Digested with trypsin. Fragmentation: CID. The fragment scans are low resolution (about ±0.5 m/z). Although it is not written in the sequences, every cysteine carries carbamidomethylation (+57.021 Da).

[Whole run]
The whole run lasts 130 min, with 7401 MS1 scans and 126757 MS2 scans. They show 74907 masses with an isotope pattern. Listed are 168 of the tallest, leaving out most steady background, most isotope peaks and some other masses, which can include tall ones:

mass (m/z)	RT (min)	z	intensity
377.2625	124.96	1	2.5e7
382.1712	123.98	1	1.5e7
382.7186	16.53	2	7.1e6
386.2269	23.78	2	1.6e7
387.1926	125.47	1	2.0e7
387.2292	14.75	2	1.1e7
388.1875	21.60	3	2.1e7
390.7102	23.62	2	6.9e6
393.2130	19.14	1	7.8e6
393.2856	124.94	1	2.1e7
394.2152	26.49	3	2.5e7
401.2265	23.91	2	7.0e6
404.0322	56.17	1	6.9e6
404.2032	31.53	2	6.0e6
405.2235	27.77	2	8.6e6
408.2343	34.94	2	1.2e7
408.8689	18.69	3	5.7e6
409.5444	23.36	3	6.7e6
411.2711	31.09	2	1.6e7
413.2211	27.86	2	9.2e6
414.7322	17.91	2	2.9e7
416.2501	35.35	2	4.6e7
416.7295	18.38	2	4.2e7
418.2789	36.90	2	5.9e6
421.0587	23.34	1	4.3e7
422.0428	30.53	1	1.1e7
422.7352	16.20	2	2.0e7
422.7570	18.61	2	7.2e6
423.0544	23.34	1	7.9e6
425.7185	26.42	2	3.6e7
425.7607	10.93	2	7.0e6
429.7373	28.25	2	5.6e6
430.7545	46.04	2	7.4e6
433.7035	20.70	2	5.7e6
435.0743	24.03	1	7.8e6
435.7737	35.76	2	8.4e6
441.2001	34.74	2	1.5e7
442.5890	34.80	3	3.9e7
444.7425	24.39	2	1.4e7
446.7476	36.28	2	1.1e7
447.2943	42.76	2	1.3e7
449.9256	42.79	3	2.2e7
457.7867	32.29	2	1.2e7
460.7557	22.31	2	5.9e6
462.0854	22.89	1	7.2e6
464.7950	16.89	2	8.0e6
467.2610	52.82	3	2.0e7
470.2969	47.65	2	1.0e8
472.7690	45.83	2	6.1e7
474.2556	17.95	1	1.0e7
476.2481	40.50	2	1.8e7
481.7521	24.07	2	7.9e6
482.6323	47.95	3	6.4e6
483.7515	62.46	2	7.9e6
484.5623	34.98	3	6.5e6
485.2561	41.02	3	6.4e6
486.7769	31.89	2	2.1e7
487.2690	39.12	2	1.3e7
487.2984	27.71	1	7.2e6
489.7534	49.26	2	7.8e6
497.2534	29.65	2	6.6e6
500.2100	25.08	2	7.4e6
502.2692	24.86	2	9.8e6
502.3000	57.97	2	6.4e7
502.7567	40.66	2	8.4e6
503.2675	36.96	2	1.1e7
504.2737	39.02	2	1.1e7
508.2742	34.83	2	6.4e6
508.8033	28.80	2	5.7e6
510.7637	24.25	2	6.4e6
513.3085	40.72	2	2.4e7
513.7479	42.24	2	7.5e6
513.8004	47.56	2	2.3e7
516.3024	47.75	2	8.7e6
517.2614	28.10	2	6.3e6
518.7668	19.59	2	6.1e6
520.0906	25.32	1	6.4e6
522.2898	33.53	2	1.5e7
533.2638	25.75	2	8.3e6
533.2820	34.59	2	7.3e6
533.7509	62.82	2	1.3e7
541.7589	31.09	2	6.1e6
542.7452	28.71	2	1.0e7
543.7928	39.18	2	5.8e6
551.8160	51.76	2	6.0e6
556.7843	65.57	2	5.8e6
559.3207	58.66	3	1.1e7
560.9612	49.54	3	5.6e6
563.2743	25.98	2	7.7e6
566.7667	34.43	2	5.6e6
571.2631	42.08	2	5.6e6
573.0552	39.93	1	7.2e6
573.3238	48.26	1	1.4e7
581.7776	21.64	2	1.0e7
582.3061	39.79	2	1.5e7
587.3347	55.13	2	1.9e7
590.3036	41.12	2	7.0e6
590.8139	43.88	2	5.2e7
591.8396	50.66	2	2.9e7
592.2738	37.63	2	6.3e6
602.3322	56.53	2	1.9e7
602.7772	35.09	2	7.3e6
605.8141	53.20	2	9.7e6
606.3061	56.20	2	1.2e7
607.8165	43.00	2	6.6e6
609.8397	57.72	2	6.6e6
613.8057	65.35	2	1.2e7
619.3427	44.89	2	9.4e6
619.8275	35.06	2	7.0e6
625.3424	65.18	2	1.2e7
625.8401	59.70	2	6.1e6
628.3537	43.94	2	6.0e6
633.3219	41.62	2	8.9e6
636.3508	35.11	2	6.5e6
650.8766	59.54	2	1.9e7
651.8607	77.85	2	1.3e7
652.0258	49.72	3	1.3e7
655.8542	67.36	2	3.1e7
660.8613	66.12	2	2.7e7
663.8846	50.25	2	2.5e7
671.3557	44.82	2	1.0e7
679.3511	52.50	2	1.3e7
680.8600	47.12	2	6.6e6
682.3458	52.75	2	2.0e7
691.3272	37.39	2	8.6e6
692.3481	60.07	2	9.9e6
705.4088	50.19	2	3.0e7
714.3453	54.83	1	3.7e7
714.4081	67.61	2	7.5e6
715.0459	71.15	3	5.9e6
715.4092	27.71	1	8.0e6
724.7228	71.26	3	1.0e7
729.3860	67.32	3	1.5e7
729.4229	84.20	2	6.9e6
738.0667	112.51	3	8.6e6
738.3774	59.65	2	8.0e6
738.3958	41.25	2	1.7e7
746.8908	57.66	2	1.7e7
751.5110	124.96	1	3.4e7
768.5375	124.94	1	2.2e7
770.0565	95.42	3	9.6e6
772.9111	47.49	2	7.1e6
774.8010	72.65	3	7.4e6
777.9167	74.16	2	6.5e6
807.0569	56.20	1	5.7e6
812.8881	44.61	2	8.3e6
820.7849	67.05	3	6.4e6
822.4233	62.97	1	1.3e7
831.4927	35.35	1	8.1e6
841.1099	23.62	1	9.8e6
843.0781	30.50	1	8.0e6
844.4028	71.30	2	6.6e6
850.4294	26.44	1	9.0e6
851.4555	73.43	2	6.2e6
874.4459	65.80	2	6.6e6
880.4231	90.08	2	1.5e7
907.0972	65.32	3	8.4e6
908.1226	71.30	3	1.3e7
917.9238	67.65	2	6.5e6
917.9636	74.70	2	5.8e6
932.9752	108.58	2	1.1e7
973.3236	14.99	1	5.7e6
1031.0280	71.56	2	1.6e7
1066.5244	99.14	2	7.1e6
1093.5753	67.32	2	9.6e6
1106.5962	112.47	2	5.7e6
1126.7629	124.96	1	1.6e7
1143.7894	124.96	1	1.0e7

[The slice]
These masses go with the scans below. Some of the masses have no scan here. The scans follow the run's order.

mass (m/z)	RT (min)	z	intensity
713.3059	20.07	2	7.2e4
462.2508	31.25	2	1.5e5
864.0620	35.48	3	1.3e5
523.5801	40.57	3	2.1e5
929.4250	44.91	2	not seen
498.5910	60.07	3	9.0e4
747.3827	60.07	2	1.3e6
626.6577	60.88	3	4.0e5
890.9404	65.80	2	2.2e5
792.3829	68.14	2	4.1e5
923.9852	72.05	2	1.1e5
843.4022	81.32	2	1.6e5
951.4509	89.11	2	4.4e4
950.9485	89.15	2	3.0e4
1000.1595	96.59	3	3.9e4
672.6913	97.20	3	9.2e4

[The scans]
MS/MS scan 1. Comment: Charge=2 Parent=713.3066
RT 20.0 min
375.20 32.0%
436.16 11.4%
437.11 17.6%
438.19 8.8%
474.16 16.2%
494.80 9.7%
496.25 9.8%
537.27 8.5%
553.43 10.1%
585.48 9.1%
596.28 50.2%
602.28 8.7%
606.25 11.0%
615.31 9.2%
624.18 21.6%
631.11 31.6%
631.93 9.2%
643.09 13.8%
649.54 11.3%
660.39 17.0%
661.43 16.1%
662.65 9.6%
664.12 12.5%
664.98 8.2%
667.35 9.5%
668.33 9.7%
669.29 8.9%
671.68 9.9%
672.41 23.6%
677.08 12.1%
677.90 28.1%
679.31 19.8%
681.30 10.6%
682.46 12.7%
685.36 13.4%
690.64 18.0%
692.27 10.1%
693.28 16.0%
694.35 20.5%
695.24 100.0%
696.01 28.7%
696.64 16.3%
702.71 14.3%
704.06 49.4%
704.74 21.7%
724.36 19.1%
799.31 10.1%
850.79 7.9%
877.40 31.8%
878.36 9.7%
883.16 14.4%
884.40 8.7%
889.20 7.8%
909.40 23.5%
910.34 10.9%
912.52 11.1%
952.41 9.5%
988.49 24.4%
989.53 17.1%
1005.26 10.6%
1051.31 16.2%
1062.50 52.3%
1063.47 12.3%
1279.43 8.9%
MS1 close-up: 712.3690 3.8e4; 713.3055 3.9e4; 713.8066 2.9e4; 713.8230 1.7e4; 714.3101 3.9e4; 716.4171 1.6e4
Proposed peptide: AYEGQCDQVGGNK (prob. 99%)
Matched peaks:
ion	m/z
y4	375.20
y5	474.16
y6	602.28
y8	877.40
y10	1062.50
y11++	596.28
y12++	677.90
b8	952.41
b12	1279.43
b6-NH3	692.27
a6	681.30
parent-H2O++	704.06
y8 M+1	878.36
y10 M+1	1063.47

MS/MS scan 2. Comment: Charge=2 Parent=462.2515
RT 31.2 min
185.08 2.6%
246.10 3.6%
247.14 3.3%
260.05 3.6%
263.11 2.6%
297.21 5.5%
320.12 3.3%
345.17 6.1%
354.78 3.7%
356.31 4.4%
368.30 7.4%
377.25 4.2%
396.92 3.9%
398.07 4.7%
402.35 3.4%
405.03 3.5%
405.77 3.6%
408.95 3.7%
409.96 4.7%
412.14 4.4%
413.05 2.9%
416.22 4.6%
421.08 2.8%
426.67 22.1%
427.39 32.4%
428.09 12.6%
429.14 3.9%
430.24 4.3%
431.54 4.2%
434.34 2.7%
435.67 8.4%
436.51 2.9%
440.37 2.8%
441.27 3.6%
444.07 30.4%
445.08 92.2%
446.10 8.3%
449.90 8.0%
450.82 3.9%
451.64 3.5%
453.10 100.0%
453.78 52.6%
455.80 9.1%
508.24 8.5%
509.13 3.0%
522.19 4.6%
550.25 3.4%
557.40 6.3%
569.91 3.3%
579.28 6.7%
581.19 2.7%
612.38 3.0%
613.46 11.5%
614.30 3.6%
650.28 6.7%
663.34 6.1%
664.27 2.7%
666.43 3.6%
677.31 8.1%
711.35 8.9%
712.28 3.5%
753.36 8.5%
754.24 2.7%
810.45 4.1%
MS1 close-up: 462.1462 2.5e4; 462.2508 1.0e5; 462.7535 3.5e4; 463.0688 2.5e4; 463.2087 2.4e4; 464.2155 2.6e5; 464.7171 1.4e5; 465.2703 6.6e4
Proposed peptide: LGSSAYGLR (prob. 70%)
Matched peaks:
ion	m/z
y4	508.24
y7	753.36
y8	810.45
b5	416.22
b5-H2O	398.07
parent-H2O++	453.10
y4 M+1	509.13
y7 M+1	754.24

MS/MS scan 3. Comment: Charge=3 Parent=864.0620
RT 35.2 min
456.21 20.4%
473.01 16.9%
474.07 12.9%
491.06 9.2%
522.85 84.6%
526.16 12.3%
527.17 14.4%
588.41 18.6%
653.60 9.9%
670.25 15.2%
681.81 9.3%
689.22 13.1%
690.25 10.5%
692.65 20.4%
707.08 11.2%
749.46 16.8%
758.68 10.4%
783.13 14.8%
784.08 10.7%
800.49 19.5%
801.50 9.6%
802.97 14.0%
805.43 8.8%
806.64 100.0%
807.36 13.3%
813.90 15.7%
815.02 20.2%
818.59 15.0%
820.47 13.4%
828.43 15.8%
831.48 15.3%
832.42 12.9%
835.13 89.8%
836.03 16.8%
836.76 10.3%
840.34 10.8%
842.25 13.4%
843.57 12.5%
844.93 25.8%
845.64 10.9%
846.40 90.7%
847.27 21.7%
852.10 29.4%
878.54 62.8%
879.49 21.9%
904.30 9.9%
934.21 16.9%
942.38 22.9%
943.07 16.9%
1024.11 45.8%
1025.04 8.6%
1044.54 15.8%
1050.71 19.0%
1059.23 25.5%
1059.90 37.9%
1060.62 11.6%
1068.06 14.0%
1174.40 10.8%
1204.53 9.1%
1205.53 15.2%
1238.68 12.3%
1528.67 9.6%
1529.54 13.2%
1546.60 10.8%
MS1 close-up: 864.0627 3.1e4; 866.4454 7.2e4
Proposed peptide: ENTQAYQSGPPNQMPPHDAAPPSR (prob. 90%)
Matched peaks:
ion	m/z
y4	456.21
y5	527.17
y10	1044.54
y10++	522.85
y11++	588.41
y15++	806.64
y17++	878.54
y18++	942.38
y19++	1024.11
y20++	1059.90
y22++	1174.40
y22+++	783.13
b4	473.01
b6	707.08
b14	1546.60
b20++	1068.06
b5-H2O	526.16
b6-H2O	689.22
b8-H2O	904.30
y16++ or b7	835.13

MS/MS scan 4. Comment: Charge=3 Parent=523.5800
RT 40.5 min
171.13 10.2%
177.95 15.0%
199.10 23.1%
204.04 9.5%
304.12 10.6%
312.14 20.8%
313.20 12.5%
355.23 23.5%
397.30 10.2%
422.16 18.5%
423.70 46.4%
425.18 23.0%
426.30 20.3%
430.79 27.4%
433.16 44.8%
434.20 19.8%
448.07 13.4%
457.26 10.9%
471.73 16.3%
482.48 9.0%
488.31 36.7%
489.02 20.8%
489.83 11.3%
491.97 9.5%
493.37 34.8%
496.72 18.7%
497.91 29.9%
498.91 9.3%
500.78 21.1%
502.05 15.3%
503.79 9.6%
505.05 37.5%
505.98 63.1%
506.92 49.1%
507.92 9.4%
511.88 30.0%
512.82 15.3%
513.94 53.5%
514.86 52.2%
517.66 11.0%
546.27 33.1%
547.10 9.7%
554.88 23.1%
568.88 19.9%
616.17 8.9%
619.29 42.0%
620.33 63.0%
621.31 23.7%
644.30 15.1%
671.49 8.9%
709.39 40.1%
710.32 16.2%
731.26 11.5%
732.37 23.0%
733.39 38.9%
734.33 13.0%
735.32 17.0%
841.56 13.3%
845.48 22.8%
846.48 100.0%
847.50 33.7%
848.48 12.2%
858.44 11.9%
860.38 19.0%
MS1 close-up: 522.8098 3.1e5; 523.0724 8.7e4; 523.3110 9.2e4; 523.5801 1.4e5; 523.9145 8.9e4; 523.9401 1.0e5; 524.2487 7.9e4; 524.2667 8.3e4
Proposed peptide: LKDDQMEYLEER (prob. 70%)
Matched peaks:
ion	m/z
y2	304.12
y3	433.16
y4	546.27
y5	709.39
b6	731.26
b7	860.38
b7++	430.79
b9++	568.88
parent-H2O+++	517.66
y4 M+1	547.10
y5 M+1	710.32

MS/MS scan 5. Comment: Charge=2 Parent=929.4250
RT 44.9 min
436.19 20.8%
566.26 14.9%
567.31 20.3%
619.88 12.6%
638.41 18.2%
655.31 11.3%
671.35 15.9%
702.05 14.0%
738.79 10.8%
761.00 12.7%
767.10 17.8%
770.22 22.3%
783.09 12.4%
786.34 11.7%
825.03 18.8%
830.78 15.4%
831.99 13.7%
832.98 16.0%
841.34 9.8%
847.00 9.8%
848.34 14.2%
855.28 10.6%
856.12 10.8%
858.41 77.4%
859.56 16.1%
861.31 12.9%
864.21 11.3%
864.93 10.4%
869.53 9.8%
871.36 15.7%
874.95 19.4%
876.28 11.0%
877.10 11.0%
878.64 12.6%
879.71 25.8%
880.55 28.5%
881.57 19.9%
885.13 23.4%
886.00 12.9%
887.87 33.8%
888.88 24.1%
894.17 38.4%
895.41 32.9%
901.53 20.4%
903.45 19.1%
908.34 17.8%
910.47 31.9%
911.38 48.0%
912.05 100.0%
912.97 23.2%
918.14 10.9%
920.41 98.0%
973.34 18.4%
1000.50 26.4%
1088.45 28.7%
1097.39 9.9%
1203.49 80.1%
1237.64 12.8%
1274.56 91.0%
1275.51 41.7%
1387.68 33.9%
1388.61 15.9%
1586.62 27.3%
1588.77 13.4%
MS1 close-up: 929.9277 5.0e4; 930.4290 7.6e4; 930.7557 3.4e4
Proposed peptide: QAASLLADDDPSDDTAPR (prob. 99%)
Matched peaks:
ion	m/z
y8	858.41
y9	973.34
y10	1088.45
y11	1203.49
y12	1274.56
y13	1387.68
b7	655.31
b10	1000.50
b11	1097.39
b16	1586.62
y8-NH3	841.34
b6-H2O	566.26
b6-NH3	567.31
b7-NH3	638.41
parent-H2O++	920.41
y8 M+1	859.56
y12 M+1	1275.51
y13 M+1	1388.61

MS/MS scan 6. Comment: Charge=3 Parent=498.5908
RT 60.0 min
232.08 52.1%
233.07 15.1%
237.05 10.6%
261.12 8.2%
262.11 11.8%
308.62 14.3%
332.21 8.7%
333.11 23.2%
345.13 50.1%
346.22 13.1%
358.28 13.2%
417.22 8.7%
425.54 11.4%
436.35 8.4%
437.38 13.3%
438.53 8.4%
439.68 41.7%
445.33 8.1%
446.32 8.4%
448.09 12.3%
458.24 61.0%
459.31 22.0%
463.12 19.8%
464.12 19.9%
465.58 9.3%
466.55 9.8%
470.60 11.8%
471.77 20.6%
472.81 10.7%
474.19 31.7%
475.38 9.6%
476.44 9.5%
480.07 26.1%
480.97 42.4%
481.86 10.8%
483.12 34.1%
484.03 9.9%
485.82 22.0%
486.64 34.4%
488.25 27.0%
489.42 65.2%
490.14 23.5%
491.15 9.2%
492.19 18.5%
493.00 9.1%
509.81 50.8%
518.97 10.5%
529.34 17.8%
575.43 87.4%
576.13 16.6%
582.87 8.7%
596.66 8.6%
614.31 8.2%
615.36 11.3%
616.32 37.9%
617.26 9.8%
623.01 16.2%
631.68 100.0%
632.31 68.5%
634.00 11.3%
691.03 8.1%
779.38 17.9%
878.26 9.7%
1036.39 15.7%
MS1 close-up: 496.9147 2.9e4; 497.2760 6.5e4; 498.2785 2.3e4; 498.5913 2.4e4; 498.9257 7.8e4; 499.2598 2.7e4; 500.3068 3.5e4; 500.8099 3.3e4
Proposed peptide: FTQAN[Deamidated]SEVSALLGR (prob. 90%); else FTQ[Deamidated]ANSEVSALLGR (prob. 5%)
Matched peaks under the best match:
ion	m/z
y2	232.08
y3	345.13
y4	458.24
y5	529.34
y6	616.32
y6++	308.62
y7++	358.28
y9++	466.55
b4	448.09
b8	878.26
b8++	439.68
b9++	483.12
b10	1036.39
b10++	518.97
b11++	575.43
b12++	631.68
b9-H2O++	474.19
b10-H2O++	509.81
y4 M+1	459.31
y6 M+1	617.26

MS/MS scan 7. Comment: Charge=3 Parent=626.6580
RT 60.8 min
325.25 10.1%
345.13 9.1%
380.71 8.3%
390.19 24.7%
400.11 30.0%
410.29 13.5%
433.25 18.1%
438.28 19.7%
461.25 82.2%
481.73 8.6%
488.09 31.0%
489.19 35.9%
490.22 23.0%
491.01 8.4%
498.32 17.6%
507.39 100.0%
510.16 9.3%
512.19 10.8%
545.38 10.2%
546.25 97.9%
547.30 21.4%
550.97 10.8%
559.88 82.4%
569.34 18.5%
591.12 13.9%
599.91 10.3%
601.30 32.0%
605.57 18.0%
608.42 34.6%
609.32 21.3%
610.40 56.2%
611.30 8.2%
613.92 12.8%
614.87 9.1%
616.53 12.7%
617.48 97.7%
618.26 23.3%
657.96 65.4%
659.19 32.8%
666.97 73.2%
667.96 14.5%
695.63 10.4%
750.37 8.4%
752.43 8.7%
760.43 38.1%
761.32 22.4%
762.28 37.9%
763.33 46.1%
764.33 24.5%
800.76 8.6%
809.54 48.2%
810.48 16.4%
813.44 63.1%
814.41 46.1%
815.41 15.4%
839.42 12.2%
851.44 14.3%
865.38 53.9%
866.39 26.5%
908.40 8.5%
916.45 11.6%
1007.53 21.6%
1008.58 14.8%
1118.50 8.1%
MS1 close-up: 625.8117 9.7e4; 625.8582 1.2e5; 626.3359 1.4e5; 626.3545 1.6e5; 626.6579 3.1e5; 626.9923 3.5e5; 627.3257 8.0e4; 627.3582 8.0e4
Proposed peptide: SLDDHSPLPGVTLGDIGGK (prob. 99%)
Matched peaks:
ion	m/z
y5	489.19
y6	546.25
y8	760.43
y8++	380.71
y10	916.45
y11++	507.39
y17++	839.42
b8	865.38
b8++	433.25
b9++	481.73
b10++	510.16
b11	1118.50
b11++	559.88
b12++	610.40
b13++	666.97
b14++	695.63
b16++	809.54
b11-H2O++	550.97
b12-H2O++	601.30
b13-H2O++	657.96
y6 M+1	547.30
y8 M+1	761.32

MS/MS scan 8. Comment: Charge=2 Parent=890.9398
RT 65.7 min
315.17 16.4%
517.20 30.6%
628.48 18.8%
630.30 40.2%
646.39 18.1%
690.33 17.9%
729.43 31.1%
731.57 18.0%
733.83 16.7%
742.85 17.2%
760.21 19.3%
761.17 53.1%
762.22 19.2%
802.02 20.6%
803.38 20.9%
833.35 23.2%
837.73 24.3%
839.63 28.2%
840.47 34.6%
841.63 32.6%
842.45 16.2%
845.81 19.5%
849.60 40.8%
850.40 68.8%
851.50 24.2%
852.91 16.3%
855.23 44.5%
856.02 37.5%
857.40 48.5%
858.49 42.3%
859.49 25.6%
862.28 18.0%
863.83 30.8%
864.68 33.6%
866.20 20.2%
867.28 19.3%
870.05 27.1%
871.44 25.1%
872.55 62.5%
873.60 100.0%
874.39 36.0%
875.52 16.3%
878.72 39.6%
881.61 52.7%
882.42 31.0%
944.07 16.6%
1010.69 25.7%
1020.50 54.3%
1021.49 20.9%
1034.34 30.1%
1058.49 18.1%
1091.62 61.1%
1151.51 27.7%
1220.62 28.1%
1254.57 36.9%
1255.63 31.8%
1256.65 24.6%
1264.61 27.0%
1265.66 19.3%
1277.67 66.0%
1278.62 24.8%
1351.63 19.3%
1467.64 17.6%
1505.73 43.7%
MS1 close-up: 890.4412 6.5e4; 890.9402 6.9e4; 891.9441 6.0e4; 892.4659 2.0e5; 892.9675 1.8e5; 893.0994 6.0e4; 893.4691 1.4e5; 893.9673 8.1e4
Proposed peptide: FQDLGEAYQVLSDPAK (prob. 99%)
Matched peaks:
ion	m/z
y3	315.17
y5	517.20
y6	630.30
y7	729.43
y8	857.40
y9	1020.50
y10	1091.62
y11	1220.62
y12	1277.67
y14	1505.73
b6	690.33
b7	761.17
b10	1151.51
b11	1264.61
b12	1351.63
parent-H2O++	881.61
b7 M+1	762.22
y9 M+1	1021.49
b11 M+1	1265.66
y12 M+1	1278.62

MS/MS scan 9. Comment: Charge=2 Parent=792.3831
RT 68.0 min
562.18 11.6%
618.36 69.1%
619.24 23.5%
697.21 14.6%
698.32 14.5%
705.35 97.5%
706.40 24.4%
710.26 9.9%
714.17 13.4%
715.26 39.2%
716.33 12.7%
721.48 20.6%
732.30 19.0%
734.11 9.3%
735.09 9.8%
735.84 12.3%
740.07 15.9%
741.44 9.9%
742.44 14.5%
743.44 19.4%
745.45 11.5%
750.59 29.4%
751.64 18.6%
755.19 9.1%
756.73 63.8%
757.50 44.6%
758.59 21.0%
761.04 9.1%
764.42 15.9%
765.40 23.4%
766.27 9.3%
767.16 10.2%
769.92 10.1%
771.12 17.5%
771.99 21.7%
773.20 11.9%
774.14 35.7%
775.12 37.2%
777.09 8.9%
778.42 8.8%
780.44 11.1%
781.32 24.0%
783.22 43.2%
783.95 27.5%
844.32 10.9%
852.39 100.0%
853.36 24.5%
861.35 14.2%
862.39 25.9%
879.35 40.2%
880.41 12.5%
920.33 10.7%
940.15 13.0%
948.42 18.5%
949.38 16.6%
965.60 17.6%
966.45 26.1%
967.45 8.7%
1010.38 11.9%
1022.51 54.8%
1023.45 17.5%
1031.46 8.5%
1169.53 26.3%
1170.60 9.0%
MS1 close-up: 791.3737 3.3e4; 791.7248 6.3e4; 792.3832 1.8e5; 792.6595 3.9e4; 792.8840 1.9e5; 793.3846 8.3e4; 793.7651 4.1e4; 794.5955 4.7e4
Proposed peptide: GGANDFGLFSPQFAR (prob. 99%)
Matched peaks:
ion	m/z
y5	618.36
y6	705.35
y7	852.39
y8	965.60
y9	1022.51
y10	1169.53
b6	562.18
b8	732.30
b9	879.35
b10	966.45
b8-NH3	715.26
b9-H2O	861.35
b9-NH3	862.39
b10-H2O	948.42
parent-H2O++	783.22
y6 M+1	706.40
b8-NH3 M+1	716.33
y7 M+1	853.36
b9 M+1	880.41
b10 M+1	967.45
y9 M+1	1023.45
y10 M+1	1170.60

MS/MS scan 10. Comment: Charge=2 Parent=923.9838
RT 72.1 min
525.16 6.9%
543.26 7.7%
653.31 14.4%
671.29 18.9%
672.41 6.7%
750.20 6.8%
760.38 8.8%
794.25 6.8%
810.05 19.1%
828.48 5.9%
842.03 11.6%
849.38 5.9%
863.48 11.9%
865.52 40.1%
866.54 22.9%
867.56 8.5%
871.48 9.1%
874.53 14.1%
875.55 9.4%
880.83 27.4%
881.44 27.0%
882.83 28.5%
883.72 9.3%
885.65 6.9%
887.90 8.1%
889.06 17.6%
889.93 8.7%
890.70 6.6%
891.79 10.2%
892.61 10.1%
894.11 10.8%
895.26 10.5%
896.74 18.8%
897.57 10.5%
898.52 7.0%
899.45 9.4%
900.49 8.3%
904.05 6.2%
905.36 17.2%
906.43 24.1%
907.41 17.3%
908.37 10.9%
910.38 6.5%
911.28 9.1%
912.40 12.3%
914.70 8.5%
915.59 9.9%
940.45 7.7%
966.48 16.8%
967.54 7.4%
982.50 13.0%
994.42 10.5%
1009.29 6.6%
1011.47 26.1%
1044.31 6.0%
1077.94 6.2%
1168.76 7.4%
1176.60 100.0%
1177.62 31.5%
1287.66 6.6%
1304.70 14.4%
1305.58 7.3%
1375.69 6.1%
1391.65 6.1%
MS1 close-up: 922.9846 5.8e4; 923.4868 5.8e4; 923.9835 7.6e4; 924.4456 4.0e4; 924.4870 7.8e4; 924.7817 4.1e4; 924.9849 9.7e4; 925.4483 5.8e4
Proposed peptide: DLVGSAQPITPVMLDYK (prob. 99%)
Matched peaks:
ion	m/z
y7	865.52
y8	966.48
y10	1176.60
y11	1304.70
y12	1375.69
y14++	760.38
y15++	810.05
b6	543.26
b7	671.29
b9	881.44
b10	982.50
y11-NH3	1287.66
b6-H2O	525.16
b7-H2O	653.31
b9-H2O	863.48
b7 M+1	672.41
y7 M+1	866.54
y8 M+1	967.54
y10 M+1	1177.62
y11 M+1	1305.58

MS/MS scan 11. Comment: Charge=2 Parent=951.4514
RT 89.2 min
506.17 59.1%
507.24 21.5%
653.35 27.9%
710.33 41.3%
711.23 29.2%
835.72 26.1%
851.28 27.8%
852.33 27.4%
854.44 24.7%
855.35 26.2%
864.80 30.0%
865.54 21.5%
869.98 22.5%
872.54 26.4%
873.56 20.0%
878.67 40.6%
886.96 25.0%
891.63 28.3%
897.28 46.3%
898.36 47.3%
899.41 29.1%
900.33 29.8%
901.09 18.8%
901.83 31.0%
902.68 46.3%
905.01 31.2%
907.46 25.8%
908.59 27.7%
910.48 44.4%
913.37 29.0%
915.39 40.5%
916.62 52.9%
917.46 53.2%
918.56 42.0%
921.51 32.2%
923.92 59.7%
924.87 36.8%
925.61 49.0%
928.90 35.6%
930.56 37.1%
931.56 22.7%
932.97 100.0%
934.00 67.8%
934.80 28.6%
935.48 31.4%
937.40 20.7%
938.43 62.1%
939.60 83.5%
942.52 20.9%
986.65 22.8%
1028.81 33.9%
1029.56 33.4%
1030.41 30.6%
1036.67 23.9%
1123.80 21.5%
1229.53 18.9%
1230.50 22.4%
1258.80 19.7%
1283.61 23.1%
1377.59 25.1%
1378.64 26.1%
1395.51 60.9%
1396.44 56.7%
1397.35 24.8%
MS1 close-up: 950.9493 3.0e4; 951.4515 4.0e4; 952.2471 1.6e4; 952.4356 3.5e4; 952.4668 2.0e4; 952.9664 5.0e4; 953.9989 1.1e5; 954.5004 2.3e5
Proposed peptide: ASDLDVASIMGMGFPSFR as its M+1 isotope (prob. 90%)
Matched peaks:
ion	m/z
y4	506.17
y5	653.35
y6	710.33
y8	898.36
y11	1229.53
y17++	915.39
b14	1395.51
y12-NH3	1283.61
b9-H2O	854.44
b13-H2O	1230.50
b14-H2O	1377.59
y4 M+1	507.24
y8 M+1	899.41
b14 M+1	1396.44

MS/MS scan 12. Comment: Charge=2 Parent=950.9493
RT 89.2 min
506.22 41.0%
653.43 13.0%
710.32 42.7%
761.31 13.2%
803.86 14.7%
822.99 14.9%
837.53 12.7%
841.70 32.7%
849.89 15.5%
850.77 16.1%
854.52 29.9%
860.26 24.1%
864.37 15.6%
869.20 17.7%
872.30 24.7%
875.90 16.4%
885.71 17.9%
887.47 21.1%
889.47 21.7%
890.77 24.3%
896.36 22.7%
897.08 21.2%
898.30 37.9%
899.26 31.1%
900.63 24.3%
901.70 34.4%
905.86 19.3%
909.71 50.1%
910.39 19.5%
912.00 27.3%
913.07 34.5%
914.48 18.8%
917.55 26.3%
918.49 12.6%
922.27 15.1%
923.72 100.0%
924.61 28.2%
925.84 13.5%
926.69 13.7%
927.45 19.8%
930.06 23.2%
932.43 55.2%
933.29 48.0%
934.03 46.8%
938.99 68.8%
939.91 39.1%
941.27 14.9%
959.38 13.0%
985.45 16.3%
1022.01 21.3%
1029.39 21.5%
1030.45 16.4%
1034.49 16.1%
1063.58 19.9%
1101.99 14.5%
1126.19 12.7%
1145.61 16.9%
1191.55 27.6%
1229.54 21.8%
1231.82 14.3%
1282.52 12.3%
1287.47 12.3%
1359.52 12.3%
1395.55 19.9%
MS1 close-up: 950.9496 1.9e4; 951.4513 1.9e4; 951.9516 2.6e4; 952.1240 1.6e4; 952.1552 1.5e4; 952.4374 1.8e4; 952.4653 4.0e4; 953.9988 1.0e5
Proposed peptide: ASDLDVASIMGMGFPSFR (prob. 90%)
Matched peaks:
ion	m/z
y4	506.22
y5	653.43
y6	710.32
y8	898.30
y9	1029.39
y11	1229.54
b9	872.30
b12	1191.55
b14	1395.55
b9-H2O	854.52
b10-H2O	985.45
y9 M+1	1030.45

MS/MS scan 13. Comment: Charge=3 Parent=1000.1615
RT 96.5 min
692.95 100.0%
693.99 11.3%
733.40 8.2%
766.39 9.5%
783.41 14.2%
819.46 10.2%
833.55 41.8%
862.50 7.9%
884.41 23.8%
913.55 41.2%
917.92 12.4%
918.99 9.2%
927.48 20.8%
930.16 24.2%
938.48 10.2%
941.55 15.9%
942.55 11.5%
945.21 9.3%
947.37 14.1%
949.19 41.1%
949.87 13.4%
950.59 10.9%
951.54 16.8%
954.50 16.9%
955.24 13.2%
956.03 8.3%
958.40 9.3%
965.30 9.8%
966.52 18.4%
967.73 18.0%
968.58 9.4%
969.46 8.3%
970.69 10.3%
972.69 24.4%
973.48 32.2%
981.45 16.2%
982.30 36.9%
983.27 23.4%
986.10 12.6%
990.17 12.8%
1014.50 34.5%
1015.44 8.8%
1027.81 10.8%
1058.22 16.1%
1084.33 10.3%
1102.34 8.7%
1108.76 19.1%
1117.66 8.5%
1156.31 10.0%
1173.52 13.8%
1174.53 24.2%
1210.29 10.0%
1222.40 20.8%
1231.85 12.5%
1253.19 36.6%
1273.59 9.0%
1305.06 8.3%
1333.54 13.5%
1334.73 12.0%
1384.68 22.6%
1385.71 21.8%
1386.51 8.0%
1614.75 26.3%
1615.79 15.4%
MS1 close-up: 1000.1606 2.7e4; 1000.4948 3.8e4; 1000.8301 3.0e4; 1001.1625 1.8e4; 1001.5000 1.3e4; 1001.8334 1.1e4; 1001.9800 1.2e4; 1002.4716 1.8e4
Proposed peptide: DVDLLNITSMACPALPLCPLAQTEAER (prob. 90%)
Matched peaks:
ion	m/z
y6	733.40
y9	1014.50
y10	1174.53
y12	1384.68
y12++	692.95
y15++	833.55
y16++	913.55
y17++	949.19
y19++	1058.22
y20++	1108.76
y22++	1222.40
b7	783.41
b8	884.41
b11	1173.52
b12	1333.54
b15	1614.75
b7-NH3	766.39
b9-NH3	954.50
y9 M+1	1015.44
b12 M+1	1334.73
y12 M+1	1385.71
b15 M+1	1615.79

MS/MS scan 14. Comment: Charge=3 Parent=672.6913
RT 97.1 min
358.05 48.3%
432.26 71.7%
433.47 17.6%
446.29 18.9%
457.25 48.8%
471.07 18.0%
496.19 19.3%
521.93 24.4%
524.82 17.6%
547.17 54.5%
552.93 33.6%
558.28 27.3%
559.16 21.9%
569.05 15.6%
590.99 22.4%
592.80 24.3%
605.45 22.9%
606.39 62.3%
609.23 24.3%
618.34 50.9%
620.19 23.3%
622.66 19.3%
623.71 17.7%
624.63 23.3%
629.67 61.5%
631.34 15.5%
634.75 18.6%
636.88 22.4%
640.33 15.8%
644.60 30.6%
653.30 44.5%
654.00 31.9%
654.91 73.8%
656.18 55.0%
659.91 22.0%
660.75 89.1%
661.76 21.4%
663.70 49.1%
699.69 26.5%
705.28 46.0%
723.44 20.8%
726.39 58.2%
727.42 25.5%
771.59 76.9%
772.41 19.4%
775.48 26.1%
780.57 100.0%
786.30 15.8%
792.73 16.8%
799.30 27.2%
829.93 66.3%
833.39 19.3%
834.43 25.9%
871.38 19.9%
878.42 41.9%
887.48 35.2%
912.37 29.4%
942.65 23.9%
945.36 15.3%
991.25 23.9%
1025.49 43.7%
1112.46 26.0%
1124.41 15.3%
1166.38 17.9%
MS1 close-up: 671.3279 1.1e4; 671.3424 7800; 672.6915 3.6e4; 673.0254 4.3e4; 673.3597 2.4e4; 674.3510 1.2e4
Proposed peptide: [Acetyl]-SLDVTQILLSAQSADGSIR (prob. 99%)
Matched peaks:
ion	m/z
y4	432.26
y5	547.17
y6	618.34
y7	705.28
y8	833.39
y10	991.25
y10++	496.19
y11++	552.93
y12++	609.23
y15++	780.57
y16++	829.93
y17++	887.48
b3	358.05
b4	457.25
b5	558.28
b7	799.30
b8	912.37
b9	1025.49
b10	1112.46
b12++	656.18
b13++	699.69
b15++	792.73
b14-H2O++	726.39

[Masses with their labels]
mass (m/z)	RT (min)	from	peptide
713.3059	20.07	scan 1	AYEGQCDQVGGNK
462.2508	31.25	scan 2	LGSSAYGLR (uncertain)
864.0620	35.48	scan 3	ENTQAYQSGPPNQMPPHDAAPPSR
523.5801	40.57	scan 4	LKDDQMEYLEER (uncertain)
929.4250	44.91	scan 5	QAASLLADDDPSDDTAPR
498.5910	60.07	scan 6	FTQAN[Deamidated]SEVSALLGR (site uncertain)
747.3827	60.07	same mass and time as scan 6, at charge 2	FTQAN[Deamidated]SEVSALLGR (site uncertain)
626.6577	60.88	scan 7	SLDDHSPLPGVTLGDIGGK
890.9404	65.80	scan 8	FQDLGEAYQVLSDPAK
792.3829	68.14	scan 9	GGANDFGLFSPQFAR
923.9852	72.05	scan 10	DLVGSAQPITPVMLDYK
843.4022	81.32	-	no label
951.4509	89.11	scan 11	ASDLDVASIMGMGFPSFR as its M+1 isotope
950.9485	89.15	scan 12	ASDLDVASIMGMGFPSFR
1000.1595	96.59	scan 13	DVDLLNITSMACPALPLCPLAQTEAER
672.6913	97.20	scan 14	[Acetyl]-SLDVTQILLSAQSADGSIR